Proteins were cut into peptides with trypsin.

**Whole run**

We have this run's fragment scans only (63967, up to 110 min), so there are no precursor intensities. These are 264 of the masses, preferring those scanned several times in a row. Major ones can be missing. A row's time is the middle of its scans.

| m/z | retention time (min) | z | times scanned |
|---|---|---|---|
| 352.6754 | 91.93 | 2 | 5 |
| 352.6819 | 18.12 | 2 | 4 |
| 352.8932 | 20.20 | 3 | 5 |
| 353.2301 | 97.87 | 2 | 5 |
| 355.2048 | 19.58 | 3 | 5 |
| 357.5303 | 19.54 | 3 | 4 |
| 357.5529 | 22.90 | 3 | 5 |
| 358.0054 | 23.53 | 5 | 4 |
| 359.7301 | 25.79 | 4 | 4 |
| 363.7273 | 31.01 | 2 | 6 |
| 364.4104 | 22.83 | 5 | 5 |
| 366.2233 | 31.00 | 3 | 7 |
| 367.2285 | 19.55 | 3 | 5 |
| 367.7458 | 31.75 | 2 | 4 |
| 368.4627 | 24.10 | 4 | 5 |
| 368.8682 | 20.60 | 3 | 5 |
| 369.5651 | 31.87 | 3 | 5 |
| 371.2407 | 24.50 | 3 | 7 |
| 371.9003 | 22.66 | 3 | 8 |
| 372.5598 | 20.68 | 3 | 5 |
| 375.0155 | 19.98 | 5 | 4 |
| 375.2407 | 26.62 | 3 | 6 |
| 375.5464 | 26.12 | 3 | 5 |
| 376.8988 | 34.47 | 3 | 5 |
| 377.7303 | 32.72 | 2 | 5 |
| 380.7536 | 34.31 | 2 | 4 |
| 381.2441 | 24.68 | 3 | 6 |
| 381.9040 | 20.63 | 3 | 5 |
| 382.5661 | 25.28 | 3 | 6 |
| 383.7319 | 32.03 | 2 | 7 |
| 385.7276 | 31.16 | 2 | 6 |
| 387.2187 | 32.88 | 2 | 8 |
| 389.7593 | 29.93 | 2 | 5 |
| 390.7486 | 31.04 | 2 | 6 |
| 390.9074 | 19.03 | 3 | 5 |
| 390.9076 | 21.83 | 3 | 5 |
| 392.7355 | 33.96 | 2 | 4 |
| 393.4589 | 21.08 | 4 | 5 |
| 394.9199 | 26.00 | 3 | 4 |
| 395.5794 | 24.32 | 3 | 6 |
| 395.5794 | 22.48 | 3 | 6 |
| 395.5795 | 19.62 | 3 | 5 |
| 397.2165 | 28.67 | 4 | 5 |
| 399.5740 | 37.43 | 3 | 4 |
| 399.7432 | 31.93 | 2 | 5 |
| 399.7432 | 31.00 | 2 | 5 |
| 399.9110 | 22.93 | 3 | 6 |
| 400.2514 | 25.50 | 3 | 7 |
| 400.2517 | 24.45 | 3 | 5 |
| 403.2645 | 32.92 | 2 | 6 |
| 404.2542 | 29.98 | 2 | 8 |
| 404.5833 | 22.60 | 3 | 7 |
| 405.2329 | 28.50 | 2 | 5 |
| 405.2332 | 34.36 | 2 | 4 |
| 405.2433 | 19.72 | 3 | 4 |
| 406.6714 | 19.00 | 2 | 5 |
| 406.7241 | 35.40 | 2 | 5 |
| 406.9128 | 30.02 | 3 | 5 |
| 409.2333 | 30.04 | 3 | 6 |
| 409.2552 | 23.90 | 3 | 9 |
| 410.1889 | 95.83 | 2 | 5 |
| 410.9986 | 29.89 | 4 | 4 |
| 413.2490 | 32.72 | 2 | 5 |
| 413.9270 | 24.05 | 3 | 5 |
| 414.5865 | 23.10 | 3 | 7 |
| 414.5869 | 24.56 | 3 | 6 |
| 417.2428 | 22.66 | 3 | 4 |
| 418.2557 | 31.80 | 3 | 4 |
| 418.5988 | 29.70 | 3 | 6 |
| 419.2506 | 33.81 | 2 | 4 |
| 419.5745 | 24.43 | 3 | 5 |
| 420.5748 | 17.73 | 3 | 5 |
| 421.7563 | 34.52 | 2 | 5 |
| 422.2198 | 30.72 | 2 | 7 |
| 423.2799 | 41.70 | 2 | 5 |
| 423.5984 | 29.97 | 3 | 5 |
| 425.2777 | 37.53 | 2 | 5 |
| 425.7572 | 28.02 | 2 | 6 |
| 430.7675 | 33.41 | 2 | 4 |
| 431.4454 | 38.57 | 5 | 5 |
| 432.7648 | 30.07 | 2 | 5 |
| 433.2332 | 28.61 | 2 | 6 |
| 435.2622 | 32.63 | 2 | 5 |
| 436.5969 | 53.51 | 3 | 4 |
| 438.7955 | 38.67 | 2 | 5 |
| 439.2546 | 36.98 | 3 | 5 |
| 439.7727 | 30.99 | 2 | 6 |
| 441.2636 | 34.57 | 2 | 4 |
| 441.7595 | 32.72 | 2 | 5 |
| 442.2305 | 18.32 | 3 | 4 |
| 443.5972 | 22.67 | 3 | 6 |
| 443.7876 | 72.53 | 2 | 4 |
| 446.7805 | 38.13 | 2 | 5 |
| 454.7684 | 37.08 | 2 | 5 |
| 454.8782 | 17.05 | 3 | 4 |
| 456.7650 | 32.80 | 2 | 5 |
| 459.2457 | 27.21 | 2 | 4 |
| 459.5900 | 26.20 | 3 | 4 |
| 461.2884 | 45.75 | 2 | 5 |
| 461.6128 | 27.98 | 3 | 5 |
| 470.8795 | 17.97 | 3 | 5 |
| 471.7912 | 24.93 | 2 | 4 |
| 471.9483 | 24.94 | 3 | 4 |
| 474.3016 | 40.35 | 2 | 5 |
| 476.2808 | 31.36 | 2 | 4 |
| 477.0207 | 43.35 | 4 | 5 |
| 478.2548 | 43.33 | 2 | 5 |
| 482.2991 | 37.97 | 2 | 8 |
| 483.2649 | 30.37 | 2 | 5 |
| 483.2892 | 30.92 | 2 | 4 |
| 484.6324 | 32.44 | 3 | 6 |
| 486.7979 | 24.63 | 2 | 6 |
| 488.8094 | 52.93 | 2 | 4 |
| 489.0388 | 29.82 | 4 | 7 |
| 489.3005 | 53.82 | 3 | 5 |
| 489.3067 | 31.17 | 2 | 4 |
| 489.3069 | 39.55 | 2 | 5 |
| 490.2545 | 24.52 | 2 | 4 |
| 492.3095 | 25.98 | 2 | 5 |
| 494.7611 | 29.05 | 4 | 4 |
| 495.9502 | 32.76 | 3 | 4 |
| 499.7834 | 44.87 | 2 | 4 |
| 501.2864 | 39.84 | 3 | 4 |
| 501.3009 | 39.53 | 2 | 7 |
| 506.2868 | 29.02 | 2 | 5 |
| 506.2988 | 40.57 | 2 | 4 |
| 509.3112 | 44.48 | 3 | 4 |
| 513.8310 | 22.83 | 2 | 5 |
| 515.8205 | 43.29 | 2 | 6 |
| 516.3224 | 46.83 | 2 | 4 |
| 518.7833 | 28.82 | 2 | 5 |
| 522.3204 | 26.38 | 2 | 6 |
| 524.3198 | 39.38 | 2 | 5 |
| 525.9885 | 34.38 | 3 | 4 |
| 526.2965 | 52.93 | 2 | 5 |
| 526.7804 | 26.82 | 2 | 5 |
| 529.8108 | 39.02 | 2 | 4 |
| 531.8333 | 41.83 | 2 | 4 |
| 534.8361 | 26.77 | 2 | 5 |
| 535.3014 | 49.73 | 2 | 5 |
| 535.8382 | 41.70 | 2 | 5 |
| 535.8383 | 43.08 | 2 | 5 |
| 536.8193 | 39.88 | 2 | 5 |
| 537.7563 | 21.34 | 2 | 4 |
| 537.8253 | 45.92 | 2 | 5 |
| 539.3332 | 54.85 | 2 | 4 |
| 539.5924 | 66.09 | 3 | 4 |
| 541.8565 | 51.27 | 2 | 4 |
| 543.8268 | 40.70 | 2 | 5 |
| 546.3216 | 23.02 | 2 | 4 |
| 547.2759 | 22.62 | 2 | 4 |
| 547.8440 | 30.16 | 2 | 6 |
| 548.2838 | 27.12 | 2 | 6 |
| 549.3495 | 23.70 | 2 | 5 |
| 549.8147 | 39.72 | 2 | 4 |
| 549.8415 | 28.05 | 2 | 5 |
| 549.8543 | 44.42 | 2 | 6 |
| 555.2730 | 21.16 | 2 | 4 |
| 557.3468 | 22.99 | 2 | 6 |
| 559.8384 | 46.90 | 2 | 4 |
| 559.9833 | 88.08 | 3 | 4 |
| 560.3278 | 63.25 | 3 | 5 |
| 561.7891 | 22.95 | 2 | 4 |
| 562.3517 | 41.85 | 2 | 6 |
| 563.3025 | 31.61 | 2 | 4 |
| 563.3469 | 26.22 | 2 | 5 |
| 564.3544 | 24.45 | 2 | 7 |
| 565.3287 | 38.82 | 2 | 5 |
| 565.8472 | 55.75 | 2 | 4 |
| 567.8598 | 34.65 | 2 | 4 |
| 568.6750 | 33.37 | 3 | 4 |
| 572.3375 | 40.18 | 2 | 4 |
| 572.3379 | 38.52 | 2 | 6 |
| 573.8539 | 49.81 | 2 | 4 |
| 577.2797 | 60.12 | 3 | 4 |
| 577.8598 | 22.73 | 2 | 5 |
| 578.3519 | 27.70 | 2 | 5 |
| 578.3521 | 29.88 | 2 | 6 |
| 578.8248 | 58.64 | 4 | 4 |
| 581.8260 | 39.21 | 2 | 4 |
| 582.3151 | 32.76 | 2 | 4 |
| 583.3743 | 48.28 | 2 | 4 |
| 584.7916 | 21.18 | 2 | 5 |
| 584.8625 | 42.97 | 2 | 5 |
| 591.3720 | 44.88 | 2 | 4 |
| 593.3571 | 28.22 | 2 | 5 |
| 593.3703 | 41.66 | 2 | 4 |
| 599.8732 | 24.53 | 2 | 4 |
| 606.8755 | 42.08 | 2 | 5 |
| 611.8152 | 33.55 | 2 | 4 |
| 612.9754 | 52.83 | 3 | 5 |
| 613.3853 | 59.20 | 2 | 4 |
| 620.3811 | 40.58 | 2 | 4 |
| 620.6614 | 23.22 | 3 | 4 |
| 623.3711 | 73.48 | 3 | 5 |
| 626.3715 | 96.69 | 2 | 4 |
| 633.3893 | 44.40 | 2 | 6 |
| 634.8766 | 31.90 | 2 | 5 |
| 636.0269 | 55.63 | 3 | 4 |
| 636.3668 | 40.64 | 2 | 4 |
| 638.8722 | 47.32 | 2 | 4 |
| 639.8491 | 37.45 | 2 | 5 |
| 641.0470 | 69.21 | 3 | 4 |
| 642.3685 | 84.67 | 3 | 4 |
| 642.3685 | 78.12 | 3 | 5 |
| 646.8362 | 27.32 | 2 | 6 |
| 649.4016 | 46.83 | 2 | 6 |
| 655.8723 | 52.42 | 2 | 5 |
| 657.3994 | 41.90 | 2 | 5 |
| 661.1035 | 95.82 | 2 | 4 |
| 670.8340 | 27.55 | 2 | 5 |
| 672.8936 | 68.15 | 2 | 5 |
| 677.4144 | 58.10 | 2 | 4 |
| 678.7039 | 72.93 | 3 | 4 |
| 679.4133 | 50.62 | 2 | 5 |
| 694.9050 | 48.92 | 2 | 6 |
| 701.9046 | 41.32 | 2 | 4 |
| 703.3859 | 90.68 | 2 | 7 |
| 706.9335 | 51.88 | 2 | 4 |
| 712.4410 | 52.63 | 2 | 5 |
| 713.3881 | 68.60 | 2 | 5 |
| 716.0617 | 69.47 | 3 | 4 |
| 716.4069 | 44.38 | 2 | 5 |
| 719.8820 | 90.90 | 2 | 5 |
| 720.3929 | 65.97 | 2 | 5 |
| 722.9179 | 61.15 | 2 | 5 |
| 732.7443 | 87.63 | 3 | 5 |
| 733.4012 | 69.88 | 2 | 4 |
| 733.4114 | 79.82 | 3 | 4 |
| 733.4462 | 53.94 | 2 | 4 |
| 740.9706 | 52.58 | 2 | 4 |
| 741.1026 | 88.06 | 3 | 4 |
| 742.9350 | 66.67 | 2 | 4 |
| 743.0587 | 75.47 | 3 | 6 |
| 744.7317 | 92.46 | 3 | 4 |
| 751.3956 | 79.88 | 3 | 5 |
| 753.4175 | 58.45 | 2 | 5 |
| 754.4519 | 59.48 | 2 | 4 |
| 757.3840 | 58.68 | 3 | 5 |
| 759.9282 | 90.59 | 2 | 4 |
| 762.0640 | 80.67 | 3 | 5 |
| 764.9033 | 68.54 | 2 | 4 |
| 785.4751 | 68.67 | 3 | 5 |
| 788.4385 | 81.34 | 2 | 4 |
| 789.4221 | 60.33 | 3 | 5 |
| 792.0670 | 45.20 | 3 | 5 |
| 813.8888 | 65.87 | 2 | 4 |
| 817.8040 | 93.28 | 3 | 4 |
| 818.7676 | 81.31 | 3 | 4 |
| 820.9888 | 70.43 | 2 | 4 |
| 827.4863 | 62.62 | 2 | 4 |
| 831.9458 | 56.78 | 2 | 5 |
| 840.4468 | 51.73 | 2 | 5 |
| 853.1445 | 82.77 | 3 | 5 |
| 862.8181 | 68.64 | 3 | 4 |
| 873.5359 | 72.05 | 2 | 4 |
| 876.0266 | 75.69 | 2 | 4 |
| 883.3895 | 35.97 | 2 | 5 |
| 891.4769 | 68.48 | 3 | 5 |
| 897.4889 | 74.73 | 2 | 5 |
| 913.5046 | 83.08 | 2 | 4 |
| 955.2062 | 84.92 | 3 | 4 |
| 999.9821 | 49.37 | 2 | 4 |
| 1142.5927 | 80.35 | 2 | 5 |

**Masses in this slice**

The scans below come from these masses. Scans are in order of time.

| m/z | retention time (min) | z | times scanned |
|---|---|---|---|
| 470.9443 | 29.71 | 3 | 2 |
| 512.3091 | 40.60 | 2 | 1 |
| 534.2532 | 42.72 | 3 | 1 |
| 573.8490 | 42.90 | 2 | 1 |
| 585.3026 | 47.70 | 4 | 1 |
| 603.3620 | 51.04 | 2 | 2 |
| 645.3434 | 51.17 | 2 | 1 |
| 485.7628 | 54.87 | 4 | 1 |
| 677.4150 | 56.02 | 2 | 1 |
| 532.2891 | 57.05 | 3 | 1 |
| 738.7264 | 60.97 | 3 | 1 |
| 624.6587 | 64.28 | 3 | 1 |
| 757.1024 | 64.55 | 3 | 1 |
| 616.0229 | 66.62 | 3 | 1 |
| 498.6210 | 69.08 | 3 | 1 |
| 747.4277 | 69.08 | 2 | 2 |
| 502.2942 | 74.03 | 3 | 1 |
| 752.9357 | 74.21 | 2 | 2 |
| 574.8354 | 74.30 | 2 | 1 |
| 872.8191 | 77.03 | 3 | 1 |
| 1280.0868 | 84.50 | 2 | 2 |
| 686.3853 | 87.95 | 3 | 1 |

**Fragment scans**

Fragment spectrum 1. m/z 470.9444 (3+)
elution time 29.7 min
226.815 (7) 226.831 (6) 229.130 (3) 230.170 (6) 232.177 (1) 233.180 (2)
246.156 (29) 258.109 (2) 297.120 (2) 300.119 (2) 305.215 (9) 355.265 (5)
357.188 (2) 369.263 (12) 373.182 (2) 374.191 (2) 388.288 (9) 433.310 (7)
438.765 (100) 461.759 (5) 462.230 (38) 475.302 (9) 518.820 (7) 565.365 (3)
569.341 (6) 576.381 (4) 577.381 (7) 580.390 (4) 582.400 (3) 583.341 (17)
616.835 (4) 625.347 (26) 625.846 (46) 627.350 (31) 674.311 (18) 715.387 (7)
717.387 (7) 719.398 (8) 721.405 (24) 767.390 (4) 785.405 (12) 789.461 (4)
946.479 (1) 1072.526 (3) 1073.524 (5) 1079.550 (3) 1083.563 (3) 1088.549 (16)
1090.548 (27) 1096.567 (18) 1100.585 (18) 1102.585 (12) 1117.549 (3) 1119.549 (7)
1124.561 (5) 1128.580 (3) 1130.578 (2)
Annotation: y2 +AR 246.156, y4 +SE 462.230, y6 +PD 674.311, b1++ +(tmtpro)-K(tmtpro) 369.263, b3++ +PD 475.302, b4++ +S 518.820, b5++ +E 583.341, y2-NH3 229.130, y3-H2O 357.188, internal PDS 300.119, tag ion 305.215
Suggested sequence: (tmtpro)-K(tmtpro)PDSEAR [good]

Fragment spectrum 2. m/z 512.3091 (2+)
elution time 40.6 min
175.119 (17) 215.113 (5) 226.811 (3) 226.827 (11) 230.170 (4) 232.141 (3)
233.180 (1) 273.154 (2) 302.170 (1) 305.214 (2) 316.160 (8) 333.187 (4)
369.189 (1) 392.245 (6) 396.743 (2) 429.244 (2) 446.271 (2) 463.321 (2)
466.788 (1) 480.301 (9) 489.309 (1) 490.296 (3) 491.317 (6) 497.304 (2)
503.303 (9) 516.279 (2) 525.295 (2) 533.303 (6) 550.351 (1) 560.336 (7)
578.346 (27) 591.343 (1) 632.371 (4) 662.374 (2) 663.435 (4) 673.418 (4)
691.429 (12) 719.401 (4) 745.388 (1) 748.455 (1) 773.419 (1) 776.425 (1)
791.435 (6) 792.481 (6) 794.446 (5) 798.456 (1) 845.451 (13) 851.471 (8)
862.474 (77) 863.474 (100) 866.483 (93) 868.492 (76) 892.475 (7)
Annotation: y1 +R 175.119, y2 +G 232.141, y3 +T 333.187, y4 +I 446.271, y5 +S 533.303, y6 +V 632.371, b1 +(tmtpro)-S 392.245, b2 +V 491.317, b3 +S 578.346, b4 +I 691.429, b5 +T 792.481, y2-NH3 215.113, y3-NH3 316.160, y4-NH3 429.244, y5-NH3 516.279, b3-H2O 560.336, b4-H2O 673.418, a2 463.321, a3 550.351, a4 663.435, precursor-H2O++ 503.303, internal SIT 302.170, tag ion 305.214
Suggested sequence: (tmtpro)-SVSITGR [firm]

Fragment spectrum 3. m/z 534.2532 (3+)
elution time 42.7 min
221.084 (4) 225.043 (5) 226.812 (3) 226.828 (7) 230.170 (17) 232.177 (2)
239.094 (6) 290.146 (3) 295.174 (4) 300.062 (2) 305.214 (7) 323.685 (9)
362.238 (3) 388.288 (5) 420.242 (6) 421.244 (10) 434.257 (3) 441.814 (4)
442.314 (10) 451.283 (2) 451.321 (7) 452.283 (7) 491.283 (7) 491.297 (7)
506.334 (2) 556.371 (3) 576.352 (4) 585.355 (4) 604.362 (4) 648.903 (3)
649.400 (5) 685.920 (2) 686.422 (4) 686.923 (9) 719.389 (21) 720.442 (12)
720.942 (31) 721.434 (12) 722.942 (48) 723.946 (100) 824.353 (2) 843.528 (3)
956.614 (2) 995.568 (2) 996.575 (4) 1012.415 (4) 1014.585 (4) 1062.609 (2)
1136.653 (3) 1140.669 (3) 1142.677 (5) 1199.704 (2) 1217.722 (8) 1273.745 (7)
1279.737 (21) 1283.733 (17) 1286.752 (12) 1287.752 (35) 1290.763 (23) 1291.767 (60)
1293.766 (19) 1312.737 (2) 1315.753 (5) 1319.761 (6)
Annotation: y2 +DR 290.146, y6 824.353, y8 +GM 1012.415, b1 +(tmtpro)-F 452.283, b2++ +H 295.174, b3++ +G 323.685, tag ion 305.214
Suggested sequence: (tmtpro)-FHGMYQQDDR [good]

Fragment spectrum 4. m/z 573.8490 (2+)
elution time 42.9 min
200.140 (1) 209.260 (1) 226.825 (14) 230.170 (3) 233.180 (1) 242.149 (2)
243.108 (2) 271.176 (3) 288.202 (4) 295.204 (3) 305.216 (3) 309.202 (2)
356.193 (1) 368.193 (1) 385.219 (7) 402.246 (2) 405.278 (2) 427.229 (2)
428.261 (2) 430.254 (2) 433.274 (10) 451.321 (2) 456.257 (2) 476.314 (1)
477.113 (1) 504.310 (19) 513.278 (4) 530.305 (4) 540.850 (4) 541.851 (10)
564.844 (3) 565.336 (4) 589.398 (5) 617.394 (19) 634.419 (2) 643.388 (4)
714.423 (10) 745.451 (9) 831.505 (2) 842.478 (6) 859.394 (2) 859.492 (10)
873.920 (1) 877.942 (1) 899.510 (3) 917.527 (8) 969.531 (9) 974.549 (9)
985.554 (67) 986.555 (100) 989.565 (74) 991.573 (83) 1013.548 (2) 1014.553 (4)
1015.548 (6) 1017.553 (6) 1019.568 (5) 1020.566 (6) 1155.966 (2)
Annotation: y2 +LR 288.202, y3 +N 402.246, y4 +Q 530.305, y5 +I 643.388, y6 +A 714.423, b1 +(tmtpro)-Q 433.274, b2 +A 504.310, b3 +I 617.394, b4 +Q 745.451, b5 +N 859.492, y2-NH3 271.176, y3-NH3 385.219, y4-NH3 513.278, a1 405.278, a2 476.314, a3 589.398, a5 831.505, precursor-H2O++ 564.844, precursor-NH3++ 565.336, internal IQN 356.193, internal AIQN 427.229, tag ion 305.216
Suggested sequence: (tmtpro)-QAIQNLR [firm]

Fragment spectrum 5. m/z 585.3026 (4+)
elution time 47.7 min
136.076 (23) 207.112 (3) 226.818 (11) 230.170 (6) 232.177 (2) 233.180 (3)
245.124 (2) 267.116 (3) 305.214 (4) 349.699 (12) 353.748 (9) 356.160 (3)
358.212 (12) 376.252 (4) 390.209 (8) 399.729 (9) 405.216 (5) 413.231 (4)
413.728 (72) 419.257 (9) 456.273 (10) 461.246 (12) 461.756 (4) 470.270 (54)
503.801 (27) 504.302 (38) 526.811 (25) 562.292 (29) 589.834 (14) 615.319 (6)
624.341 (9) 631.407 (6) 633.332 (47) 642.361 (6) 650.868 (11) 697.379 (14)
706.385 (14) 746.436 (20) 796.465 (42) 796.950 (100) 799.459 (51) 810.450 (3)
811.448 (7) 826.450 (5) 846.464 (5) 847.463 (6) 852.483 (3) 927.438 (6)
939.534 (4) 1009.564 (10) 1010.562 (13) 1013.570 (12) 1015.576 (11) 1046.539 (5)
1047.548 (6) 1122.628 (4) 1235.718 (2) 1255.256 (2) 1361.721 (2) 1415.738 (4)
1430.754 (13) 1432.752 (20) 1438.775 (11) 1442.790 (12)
Annotation: y3 +QSR 390.209, y4 +A 461.246, y5 +T 562.292, y6 +A 633.332, y8 +MY 927.438, b1 +(tmtpro)-A 376.252, b4++ +ANH 349.699, b5 +Q 826.450, b5++ 413.728, b6 +I 939.534, b6++ 470.270, b7++ +I 526.811, b10++ +GSS 642.361, b11++ +Q 706.385, y2-NH3 245.124, y6-H2O 615.319, b5-NH3++ 405.216, b6-NH3++ 461.756, b9-H2O++ 589.834, b11-H2O++ 697.379, immonium Y 136.076, tag ion 305.214
Suggested sequence: (tmtpro)-AANHQIIGSSQMYATAQSR [firm]

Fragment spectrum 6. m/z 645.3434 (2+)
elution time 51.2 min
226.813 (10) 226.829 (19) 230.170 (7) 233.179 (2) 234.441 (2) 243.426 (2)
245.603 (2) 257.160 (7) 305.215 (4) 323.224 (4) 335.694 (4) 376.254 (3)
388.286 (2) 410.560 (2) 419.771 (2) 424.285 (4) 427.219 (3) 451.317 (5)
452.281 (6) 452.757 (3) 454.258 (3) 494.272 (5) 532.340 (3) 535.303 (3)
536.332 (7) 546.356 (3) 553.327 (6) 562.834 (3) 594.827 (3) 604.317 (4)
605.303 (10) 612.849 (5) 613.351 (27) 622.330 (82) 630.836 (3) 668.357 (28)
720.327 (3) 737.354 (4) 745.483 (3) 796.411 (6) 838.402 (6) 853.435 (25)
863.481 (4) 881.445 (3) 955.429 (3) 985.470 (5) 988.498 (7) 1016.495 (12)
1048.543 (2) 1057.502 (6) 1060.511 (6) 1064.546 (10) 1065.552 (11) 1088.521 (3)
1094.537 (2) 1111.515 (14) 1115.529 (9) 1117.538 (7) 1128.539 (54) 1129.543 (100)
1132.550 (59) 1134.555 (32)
Annotation: y4 494.272, y5 +Q 622.330, y6 +D 737.354, y7 +T 838.402, b1 +(tmtpro)-F 452.281, b2 +T 553.327, b3 +D 668.357, b4 +Q 796.411, b5 +G 853.435, b6 +Y 1016.495, y2-NH3 257.160, y5-NH3 605.303, y6-NH3 720.327, a1 424.285, a6 988.498, tag ion 305.215
Suggested sequence: (tmtpro)-FTDQGYVR [firm]

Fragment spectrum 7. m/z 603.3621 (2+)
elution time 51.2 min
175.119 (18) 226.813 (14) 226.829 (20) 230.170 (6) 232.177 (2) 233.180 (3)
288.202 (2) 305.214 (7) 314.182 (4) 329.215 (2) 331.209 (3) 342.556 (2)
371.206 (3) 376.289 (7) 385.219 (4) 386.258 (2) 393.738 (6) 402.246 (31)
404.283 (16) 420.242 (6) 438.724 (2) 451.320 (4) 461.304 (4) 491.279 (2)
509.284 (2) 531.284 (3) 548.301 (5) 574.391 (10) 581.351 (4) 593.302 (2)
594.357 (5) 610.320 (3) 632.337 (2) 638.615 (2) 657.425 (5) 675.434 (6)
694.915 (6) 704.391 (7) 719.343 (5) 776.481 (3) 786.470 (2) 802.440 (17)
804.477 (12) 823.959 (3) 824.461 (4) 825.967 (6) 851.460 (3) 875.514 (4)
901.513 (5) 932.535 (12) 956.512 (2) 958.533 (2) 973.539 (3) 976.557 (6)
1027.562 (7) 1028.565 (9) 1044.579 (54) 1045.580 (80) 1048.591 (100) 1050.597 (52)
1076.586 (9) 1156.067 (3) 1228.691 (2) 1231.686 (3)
Annotation: y1 +R 175.119, y3 +GV 331.209, y4 +A 402.246, y5 +E 531.284, y6 +T 632.337, y8 +GL 802.440, b1 +(tmtpro)-V 404.283, b2 +G 461.304, b3 +L 574.391, b4 +T 675.434, b5 +E 804.477, b6 +A 875.514, b7 +G 932.535, y3-NH3 314.182, y4-NH3 385.219, b4-H2O 657.425, b5-H2O 786.470, a1 376.289, a5 776.481, precursor-H2O++ 594.357, tag ion 305.214
Suggested sequence: (tmtpro)-VGLTEAGVR [fair]; or (tmtpro)-VGITEAGVR [speculative]

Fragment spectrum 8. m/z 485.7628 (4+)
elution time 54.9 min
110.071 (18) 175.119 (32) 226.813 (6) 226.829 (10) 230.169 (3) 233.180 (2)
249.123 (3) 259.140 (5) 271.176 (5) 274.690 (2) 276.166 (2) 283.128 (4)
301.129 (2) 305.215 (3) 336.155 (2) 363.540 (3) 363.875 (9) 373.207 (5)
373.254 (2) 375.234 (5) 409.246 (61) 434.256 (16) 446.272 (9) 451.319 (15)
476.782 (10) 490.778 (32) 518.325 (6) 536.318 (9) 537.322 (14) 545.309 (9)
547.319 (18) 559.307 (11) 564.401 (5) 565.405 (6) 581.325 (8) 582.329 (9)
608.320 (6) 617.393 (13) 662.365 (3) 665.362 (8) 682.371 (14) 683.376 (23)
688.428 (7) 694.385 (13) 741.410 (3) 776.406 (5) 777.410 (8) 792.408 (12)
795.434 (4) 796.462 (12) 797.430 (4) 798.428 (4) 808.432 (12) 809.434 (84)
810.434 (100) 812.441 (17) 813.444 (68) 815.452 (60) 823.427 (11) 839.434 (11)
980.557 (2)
Annotation: y1 +R 175.119, y2 +T 276.166, y3 +V 375.234, y4 +A 446.272, y5 +T 547.319, y6 +F 694.385, y7 +E 823.427, b5++ 409.246, b6++ +Y 490.778, b7++ +H 559.307, b7+++ 373.207, y2-NH3 259.140, immonium H 110.071, tag ion 305.215
Suggested sequence: (tmtpro)-RAGLDYHEFTAVTR [firm]

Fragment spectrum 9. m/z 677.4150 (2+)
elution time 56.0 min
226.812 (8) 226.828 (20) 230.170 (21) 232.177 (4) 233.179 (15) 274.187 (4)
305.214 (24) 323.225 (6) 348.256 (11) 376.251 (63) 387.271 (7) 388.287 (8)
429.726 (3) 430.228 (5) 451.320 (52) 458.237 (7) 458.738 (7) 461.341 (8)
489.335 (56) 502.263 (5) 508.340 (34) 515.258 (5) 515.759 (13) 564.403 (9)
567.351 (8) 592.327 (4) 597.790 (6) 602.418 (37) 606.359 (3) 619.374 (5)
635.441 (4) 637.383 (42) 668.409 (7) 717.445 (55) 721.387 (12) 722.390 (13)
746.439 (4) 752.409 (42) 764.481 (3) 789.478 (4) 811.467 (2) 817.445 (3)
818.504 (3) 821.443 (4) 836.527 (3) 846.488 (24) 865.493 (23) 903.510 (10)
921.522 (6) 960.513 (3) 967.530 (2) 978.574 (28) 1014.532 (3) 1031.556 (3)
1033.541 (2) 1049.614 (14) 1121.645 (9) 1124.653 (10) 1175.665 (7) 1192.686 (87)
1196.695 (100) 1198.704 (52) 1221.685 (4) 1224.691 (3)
Annotation: y1 +K(tmtpro) 451.320, y2 +G 508.340, y3 +E 637.383, y4 +D 752.409, y5 +I 865.493, y6 +L 978.574, b1 +(tmtpro)-A 376.251, b2 +L 489.335, b3 +I 602.418, b4 +D 717.445, b5 +E 846.488, b6 +G 903.510, y3-H2O 619.374, a1 348.256, a2 461.341, precursor-H2O++ 668.409, tag ion 305.214
Suggested sequence: (tmtpro)-ALIDEGK(tmtpro) [firm]
Apparently also in the isolation window: (tmtpro)-MAVDHGNYAEAIK(tmtpro)/3 at m/z 676.37, with y2 564.403, b3 606.359, y3 635.441, b4 721.387, y4 764.481

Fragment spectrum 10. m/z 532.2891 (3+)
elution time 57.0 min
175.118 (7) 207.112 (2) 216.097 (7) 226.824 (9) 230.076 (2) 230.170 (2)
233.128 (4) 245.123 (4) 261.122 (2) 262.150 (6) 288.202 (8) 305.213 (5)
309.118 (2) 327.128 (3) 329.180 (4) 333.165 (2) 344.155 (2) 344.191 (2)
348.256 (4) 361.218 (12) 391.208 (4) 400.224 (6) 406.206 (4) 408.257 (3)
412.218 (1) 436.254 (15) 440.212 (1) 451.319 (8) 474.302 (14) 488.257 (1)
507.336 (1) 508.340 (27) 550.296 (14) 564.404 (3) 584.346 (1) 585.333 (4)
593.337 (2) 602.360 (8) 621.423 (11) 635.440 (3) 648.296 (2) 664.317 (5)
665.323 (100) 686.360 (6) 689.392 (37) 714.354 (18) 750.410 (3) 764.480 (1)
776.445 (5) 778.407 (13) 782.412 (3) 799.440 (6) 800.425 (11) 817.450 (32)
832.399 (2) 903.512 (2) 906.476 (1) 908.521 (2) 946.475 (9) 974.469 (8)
Annotation: y1 +R 175.118, y2 +S 262.150, y3 +V 361.218, y4 +I 474.302, y5 +Q 602.360, y6 +S 689.392, y7 +Q 817.450, b1 +(tmtpro)-M 436.254, b2 +N 550.296, b3 +D 665.323, b4 +I 778.407, y2-NH3 245.123, y3-NH3 344.191, y5-H2O 584.346, y5-NH3 585.333, y7-H2O 799.440, y7-NH3 800.425, y7-H2O++ 400.224, b3-NH3 648.296, a1 408.257, a4 750.410, internal QS 216.097, internal ND 230.076, internal IQS 329.180, internal QSQ 344.155, tag ion 305.213
Suggested sequence: (tmtpro)-MNDIQSQIVSR [firm]

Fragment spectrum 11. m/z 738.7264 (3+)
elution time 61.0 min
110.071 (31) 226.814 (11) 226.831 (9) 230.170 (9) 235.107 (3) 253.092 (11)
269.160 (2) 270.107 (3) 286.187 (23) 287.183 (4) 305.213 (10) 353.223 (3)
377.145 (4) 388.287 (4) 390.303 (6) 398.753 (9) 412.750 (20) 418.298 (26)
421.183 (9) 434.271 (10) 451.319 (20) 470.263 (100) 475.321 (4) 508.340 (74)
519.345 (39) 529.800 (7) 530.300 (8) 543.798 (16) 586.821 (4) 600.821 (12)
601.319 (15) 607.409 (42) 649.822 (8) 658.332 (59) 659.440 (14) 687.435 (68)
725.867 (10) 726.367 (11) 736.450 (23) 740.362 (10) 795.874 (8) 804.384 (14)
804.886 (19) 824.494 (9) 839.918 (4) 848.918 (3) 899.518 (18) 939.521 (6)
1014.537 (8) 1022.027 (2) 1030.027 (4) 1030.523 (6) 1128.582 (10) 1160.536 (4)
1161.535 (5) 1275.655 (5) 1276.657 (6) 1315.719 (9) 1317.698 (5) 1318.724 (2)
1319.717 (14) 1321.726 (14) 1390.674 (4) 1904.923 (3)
Annotation: y1 +K(tmtpro) 451.319, y2 +G 508.340, y3 +V 607.409, y4 +E 736.450, y5 +Y 899.518, y6 +D 1014.537, y7 +N 1128.582, y8 +F 1275.655, y9 +D 1390.674, b1 +(tmtpro)-I 418.298, b2 +T 519.345, b4 +PA 687.435, b5 +H 824.494, b5++ 412.750, b6 +D 939.521, b6++ 470.263, b7++ +F 543.798, b8++ +N 600.821, b9++ +D 658.332, b11++ +YE 804.384, b9-NH3++ 649.822, b11-NH3++ 795.874, a1 390.303, a4 659.440, internal HD 253.092, internal DFN 377.145, internal PAHD 421.183, immonium H 110.071, tag ion 305.213, b8++ isotope 601.319, b11++ isotope 804.886, y8 isotope 1276.657
Suggested sequence: (tmtpro)-ITPAHDFNDYEVGK(tmtpro) [firm]

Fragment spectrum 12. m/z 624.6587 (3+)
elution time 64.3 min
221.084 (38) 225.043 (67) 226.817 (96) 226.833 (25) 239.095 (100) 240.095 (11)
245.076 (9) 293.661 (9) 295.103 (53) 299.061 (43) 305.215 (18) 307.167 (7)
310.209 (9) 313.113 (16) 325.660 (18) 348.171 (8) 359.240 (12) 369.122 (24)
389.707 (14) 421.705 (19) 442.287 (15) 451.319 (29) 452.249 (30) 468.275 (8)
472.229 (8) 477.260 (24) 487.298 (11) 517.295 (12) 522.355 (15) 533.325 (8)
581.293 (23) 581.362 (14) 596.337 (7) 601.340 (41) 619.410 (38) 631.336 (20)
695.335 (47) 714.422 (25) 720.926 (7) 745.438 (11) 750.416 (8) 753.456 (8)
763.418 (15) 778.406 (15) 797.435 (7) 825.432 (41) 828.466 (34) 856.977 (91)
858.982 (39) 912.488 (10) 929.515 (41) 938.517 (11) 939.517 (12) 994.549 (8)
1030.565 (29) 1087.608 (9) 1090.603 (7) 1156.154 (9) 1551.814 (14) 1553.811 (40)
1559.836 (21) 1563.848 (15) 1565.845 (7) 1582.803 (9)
Annotation: y3 +LAR 359.240, y4 +Q 487.298, y5 +N 601.340, y6 +L 714.422, y7 +N 828.466, y8 +T 929.515, y9 +T 1030.565, b1 +(tmtpro)-M(ox) 452.249, b2 +E 581.293, b3 +N 695.335, y8-NH3 912.488, b2-CH4SO 517.295, b3-CH4SO 631.336, b4-CH4SO 778.406, tag ion 305.215
Suggested sequence: (tmtpro)-M(ox)ENFTTNLNQLAR [firm]

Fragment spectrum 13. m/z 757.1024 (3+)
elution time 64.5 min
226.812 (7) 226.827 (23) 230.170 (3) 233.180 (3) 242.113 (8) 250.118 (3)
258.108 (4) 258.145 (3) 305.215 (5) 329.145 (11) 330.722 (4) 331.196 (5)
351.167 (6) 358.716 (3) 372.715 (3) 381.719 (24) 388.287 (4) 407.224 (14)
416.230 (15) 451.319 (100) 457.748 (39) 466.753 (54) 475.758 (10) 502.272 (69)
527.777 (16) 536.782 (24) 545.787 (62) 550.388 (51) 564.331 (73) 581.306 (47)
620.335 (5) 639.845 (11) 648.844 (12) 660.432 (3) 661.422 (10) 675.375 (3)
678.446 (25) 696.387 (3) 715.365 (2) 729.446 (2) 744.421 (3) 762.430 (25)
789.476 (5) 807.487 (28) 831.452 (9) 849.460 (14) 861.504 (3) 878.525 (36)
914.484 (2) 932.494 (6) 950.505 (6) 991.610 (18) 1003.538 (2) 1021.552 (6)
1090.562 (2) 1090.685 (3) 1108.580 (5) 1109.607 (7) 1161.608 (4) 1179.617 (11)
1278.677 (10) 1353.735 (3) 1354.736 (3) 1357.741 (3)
Annotation: y1 +K(tmtpro) 451.319, y2 +V 550.388, y3 +Q 678.446, y4 +E 807.487, y5 +A 878.525, y6 +I 991.610, y7 +V 1090.685, b3 +(tmtpro)-STA 564.331, b5 +PT 762.430, b6 +S 849.460, b7 +T 950.505, b8 +A 1021.552, b9 +S 1108.580, b10 +A 1179.617, b11 +V 1278.677, y3-H2O 660.432, y3-NH3 661.422, y4-H2O 789.476, y5-NH3 861.504, b5-H2O 744.421, b6-H2O 831.452, b7-H2O 932.494, b8-H2O 1003.538, b9-H2O 1090.562, b10-H2O 1161.608, internal EQ 258.108, internal SAV 258.145, internal AEQ 329.145, tag ion 305.215
Suggested sequence: (tmtpro)-STAPTSTASAVIAEQVK(tmtpro) [firm]

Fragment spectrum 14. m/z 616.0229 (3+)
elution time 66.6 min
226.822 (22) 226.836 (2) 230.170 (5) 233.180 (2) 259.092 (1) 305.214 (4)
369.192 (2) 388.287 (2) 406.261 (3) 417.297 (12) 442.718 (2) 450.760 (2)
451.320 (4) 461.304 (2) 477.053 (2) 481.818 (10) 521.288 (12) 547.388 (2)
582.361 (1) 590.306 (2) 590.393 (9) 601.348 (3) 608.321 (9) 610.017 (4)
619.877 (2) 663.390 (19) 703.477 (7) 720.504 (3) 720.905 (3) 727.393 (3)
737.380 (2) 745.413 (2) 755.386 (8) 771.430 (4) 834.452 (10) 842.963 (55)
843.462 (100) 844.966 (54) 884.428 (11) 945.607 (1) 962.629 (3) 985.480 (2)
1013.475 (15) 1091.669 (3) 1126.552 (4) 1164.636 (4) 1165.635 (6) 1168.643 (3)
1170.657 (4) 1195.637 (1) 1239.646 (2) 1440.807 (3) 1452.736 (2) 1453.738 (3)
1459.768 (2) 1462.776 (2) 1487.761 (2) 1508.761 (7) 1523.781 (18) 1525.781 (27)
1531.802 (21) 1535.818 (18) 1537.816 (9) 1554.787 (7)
Annotation: y3 +IK(tmtpro)R 720.504, y4++ +I 417.297, y5 +E 962.629, y5++ 481.818, y6 +E 1091.669, y7++ +F 619.877, y8++ +S 663.390, y9 +D 1440.807, y9++ 720.905, b1 +(tmtpro)-T 406.261, b2 +D 521.288, b3 +S 608.321, b4 +F 755.386, b5 +E 884.428, b6 +E 1013.475, b7 +I 1126.552, b8 +I 1239.646, y2-NH3 590.393, y3-NH3 703.477, y5-NH3 945.607, b3-H2O 590.306, b4-H2O 737.380, a4 727.393, a6 985.480, precursor-H2O+++ 610.017, tag ion 305.214
Suggested sequence: (tmtpro)-TDSFEEIIK(tmtpro)R [firm]

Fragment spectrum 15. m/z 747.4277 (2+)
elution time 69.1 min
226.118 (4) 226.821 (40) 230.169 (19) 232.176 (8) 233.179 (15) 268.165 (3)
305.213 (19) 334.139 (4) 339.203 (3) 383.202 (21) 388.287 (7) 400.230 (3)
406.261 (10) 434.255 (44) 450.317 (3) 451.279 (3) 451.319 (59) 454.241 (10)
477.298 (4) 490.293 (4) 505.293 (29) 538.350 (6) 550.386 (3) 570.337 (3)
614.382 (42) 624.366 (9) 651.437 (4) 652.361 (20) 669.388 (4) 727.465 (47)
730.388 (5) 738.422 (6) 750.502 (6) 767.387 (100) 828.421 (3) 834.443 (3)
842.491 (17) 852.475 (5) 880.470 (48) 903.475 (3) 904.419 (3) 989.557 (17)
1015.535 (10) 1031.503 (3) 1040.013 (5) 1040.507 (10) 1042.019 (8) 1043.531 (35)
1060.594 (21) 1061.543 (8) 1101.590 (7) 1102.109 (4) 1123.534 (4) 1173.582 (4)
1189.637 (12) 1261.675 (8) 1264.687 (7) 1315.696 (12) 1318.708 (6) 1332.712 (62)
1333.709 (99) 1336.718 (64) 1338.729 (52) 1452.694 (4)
Annotation: y1 +K(tmtpro) 451.319, y2 +Y 614.382, y3 +L 727.465, y4 +D 842.491, y5 +F 989.557, y6 +A 1060.594, b1 +(tmtpro)-E 434.255, b2 +A 505.293, b3 +F 652.361, b4 +D 767.387, b5 +L 880.470, b6 +Y 1043.531, a1 406.261, a2 477.298, a3 624.366, a5 852.475, a6 1015.535, precursor-H2O++ 738.422, internal AFD 334.139, tag ion 305.213
Suggested sequence: (tmtpro)-EAFDLYK(tmtpro) [firm]

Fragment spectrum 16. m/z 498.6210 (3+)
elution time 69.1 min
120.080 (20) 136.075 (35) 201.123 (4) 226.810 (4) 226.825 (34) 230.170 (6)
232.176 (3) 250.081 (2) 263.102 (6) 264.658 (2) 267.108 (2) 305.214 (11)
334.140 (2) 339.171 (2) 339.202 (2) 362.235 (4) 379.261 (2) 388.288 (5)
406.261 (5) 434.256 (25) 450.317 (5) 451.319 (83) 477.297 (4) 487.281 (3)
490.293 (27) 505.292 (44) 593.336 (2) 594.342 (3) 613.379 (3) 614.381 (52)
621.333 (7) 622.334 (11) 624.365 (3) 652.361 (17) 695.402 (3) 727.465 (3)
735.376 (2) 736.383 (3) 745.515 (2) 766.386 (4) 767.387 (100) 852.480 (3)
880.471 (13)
The same neutral mass as scan 15, at another charge and at about the same time. Recurring here: that scan's b1, b2, b3, b4, b5, y1, y2 and y3.
Annotation: y1 +K(tmtpro) 451.319, y2 +Y 614.381, y3 +L 727.465, b1 +(tmtpro)-E 434.256, b2 +A 505.292, b3 +F 652.361, b4 +D 767.387, b5 +L 880.471, b2-H2O 487.281, a1 406.261, a2 477.297, a3 624.365, a5 852.480, internal FD 263.102, internal AFD 334.140, immonium F 120.080, immonium Y 136.075, tag ion 305.214
Suggested sequence: (tmtpro)-EAFDLYK(tmtpro) [firm]

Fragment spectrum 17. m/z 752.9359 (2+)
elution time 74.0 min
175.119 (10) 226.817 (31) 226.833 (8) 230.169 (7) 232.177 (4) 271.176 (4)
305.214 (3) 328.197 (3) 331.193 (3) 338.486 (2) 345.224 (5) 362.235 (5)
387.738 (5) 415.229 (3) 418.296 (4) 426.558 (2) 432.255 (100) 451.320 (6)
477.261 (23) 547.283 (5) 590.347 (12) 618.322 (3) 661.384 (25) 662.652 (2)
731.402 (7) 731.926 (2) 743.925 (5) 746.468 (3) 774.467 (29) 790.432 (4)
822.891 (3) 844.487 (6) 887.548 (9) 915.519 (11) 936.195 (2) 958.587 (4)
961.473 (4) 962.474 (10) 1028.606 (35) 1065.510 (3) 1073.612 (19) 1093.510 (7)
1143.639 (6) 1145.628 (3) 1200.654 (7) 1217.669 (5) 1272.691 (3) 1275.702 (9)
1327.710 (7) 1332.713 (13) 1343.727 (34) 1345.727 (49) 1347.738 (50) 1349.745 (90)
Annotation: y1 +R 175.119, y3 +GI 345.224, y4 +S 432.255, y5 +D 547.283, y6 +A 618.322, y7 +L 731.402, y8 +I 844.487, y9 +A 915.519, y10 +I 1028.606, y11 +D 1143.639, b1 +(tmtpro)-G 362.235, b2 +D 477.261, b3 +I 590.347, b4 +A 661.384, b5 +I 774.467, b6 +L 887.548, b7 +A 958.587, b8 +D 1073.612, b10 +SG 1217.669, y2-NH3 271.176, y3-NH3 328.197, y4-NH3 415.229, a5 746.468, precursor-H2O++ 743.925, tag ion 305.214
Suggested sequence: (tmtpro)-GDIAILADSGIR [firm]

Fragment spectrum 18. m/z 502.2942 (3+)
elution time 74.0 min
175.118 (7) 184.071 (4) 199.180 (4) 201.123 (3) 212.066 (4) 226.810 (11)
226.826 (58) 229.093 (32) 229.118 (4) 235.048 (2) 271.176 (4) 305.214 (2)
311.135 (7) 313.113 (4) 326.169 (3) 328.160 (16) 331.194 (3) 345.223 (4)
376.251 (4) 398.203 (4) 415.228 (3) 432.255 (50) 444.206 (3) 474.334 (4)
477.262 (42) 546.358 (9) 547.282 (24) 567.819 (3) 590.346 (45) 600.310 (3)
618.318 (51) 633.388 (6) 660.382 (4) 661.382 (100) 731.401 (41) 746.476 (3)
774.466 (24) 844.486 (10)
Same neutral mass as scan 17, in a different charge state and at about the same time. Recurring here: scan 17's b5, y1, y3, y4, y5, y6, y7 and y8.
Annotation: y1 +R 175.118, y3 +GI 345.223, y4 +S 432.255, y5 +D 547.282, y6 +A 618.318, y7 +L 731.401, y8 +I 844.486, b2 +(tmtpro)-GD 477.262, b3 +I 590.346, b4 +A 661.382, b5 +I 774.466, y2-NH3 271.176, y4-NH3 415.228, y6-H2O 600.310, a4 633.388, a5 746.476, internal DI-CO 201.123, internal DI 229.118, tag ion 305.214
Suggested sequence: (tmtpro)-GDIAILADSGIR [firm]

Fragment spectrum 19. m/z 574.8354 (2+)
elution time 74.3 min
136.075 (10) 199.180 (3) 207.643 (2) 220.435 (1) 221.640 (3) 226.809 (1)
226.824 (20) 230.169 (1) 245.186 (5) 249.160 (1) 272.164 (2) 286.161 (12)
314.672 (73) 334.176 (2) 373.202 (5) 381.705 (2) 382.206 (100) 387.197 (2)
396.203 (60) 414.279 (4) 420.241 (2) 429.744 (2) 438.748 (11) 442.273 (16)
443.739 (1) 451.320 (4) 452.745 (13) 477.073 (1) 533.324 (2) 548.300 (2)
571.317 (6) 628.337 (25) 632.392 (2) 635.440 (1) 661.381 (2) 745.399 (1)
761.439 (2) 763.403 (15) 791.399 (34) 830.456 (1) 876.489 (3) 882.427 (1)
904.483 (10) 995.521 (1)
Annotation: y2 +LL 245.186, b1 +(tmtpro)-H 442.273, b2 +E 571.317, b3 +G 628.337, b4 +Y 791.399, b4++ 396.203, b5 +L 904.483, b5++ 452.745, b4-H2O++ 387.197, b5-H2O++ 443.739, a1 414.279, a4 763.403, a5 876.489, internal GYL 334.176, immonium Y 136.075
Suggested sequence: (tmtpro)-HEGYLLL [good]

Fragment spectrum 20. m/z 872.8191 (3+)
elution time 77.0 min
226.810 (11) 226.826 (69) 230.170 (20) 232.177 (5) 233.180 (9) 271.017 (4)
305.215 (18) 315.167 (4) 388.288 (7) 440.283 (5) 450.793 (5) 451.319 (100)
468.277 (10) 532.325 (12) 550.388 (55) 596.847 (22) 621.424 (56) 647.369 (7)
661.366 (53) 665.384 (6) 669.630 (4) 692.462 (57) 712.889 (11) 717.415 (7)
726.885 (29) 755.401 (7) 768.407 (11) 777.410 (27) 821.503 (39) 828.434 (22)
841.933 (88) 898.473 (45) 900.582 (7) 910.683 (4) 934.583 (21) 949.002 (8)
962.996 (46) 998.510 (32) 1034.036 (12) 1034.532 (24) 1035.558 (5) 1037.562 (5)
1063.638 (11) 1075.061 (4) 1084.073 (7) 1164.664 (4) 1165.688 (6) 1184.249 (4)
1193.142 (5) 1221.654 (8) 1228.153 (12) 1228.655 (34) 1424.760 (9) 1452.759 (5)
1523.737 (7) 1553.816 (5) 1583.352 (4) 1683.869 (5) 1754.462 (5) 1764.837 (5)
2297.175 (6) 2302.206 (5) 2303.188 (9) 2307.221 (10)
Annotation: y1 +K(tmtpro) 451.319, y2 +V 550.388, y3 +A 621.424, y4 +A 692.462, y5 +E 821.503, y6 +L 934.583, y10 1424.760, y10++ 712.889, b1 +(tmtpro)-Y 468.277, b2 +K(tmtpro) 900.582, b2++ 450.793, b3 +Y 1063.638, b3++ 532.325, b4++ +E 596.847, b5++ +E 661.366, b6 +M 1452.759, b6++ 726.885, b7 +T 1553.816, b7++ 777.410, b8++ +E 841.933, b9++ +L 898.473, b10++ +E 962.996, b11++ +A 998.510, b12++ +A 1034.036, b7-H2O++ 768.407, b13-NH3++ 1075.061, a1 440.283, tag ion 305.215, b12++ isotope 1034.532
Suggested sequence: (tmtpro)-YK(tmtpro)YEEMTELEAAVK(tmtpro) [firm]

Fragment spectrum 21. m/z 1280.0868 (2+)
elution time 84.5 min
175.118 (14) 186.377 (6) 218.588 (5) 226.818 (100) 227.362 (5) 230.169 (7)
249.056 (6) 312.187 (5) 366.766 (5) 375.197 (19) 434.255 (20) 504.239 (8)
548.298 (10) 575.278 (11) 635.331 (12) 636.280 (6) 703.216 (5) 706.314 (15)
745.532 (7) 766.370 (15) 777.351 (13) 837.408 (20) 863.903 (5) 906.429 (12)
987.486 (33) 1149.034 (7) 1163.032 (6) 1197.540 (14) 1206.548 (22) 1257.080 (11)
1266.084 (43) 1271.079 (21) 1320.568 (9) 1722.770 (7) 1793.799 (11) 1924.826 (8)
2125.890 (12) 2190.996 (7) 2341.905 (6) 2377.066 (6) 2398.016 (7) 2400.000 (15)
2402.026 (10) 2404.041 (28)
Annotation: no assignments
Suggested sequence: none found

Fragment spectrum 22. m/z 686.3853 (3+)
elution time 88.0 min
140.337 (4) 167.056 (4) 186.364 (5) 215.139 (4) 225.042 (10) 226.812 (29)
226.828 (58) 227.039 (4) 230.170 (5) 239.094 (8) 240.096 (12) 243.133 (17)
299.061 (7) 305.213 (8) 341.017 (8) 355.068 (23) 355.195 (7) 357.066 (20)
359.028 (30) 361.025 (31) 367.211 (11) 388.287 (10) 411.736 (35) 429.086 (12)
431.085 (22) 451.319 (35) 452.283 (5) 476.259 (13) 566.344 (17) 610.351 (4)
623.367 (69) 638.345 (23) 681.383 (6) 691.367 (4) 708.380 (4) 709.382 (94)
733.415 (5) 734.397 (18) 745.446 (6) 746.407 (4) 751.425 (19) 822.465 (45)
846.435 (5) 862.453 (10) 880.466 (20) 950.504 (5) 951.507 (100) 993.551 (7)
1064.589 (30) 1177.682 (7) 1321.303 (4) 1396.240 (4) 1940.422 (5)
Annotation: y1 +K(tmtpro) 451.319, y2 +D 566.344, y3 +G 623.367, y4 +Q 751.425, y5 +E 880.466, y6 +L 993.551, b1 +(tmtpro)-F 452.283, b3 +GE 638.345, b4 +A 709.382, b5 +I 822.465, b6 +E 951.507, b7 +L 1064.589, b8 +L 1177.682, y4-H2O 733.415, y4-NH3 734.397, y4-H2O++ 367.211, y5-H2O 862.453, b4-H2O 691.367, a3 610.351, a4 681.383, internal IE-CO 215.139, internal IE 243.133, tag ion 305.213
Suggested sequence: (tmtpro)-FGEAIELLEQGDK(tmtpro) [firm]

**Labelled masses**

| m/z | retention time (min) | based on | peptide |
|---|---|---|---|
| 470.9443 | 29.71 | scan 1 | (tmtpro)-K(tmtpro)PDSEAR |
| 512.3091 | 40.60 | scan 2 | (tmtpro)-SVSITGR |
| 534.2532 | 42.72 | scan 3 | (tmtpro)-FHGMYQQDDR |
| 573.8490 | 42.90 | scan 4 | (tmtpro)-QAIQNLR |
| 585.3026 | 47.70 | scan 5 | (tmtpro)-AANHQIIGSSQMYATAQSR |
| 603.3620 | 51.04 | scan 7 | (tmtpro)-VGLTEAGVR (I or L uncertain) |
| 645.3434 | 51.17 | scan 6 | (tmtpro)-FTDQGYVR |
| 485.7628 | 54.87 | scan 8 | (tmtpro)-RAGLDYHEFTAVTR |
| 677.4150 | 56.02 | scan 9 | (tmtpro)-ALIDEGK(tmtpro) |
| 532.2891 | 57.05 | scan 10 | (tmtpro)-MNDIQSQIVSR |
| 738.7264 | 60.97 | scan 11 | (tmtpro)-ITPAHDFNDYEVGK(tmtpro) |
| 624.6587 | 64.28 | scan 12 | (tmtpro)-M(ox)ENFTTNLNQLAR |
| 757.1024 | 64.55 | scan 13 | (tmtpro)-STAPTSTASAVIAEQVK(tmtpro) |
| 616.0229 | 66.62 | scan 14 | (tmtpro)-TDSFEEIIK(tmtpro)R |
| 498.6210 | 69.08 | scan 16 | (tmtpro)-EAFDLYK(tmtpro) |
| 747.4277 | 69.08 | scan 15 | (tmtpro)-EAFDLYK(tmtpro) |
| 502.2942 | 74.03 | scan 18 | (tmtpro)-GDIAILADSGIR |
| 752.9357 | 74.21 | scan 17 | (tmtpro)-GDIAILADSGIR |
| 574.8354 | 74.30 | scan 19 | (tmtpro)-HEGYLLL |
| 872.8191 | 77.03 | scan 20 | (tmtpro)-YK(tmtpro)YEEMTELEAAVK(tmtpro) |
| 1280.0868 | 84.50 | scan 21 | unknown |
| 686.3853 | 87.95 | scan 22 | (tmtpro)-FGEAIELLEQGDK(tmtpro) |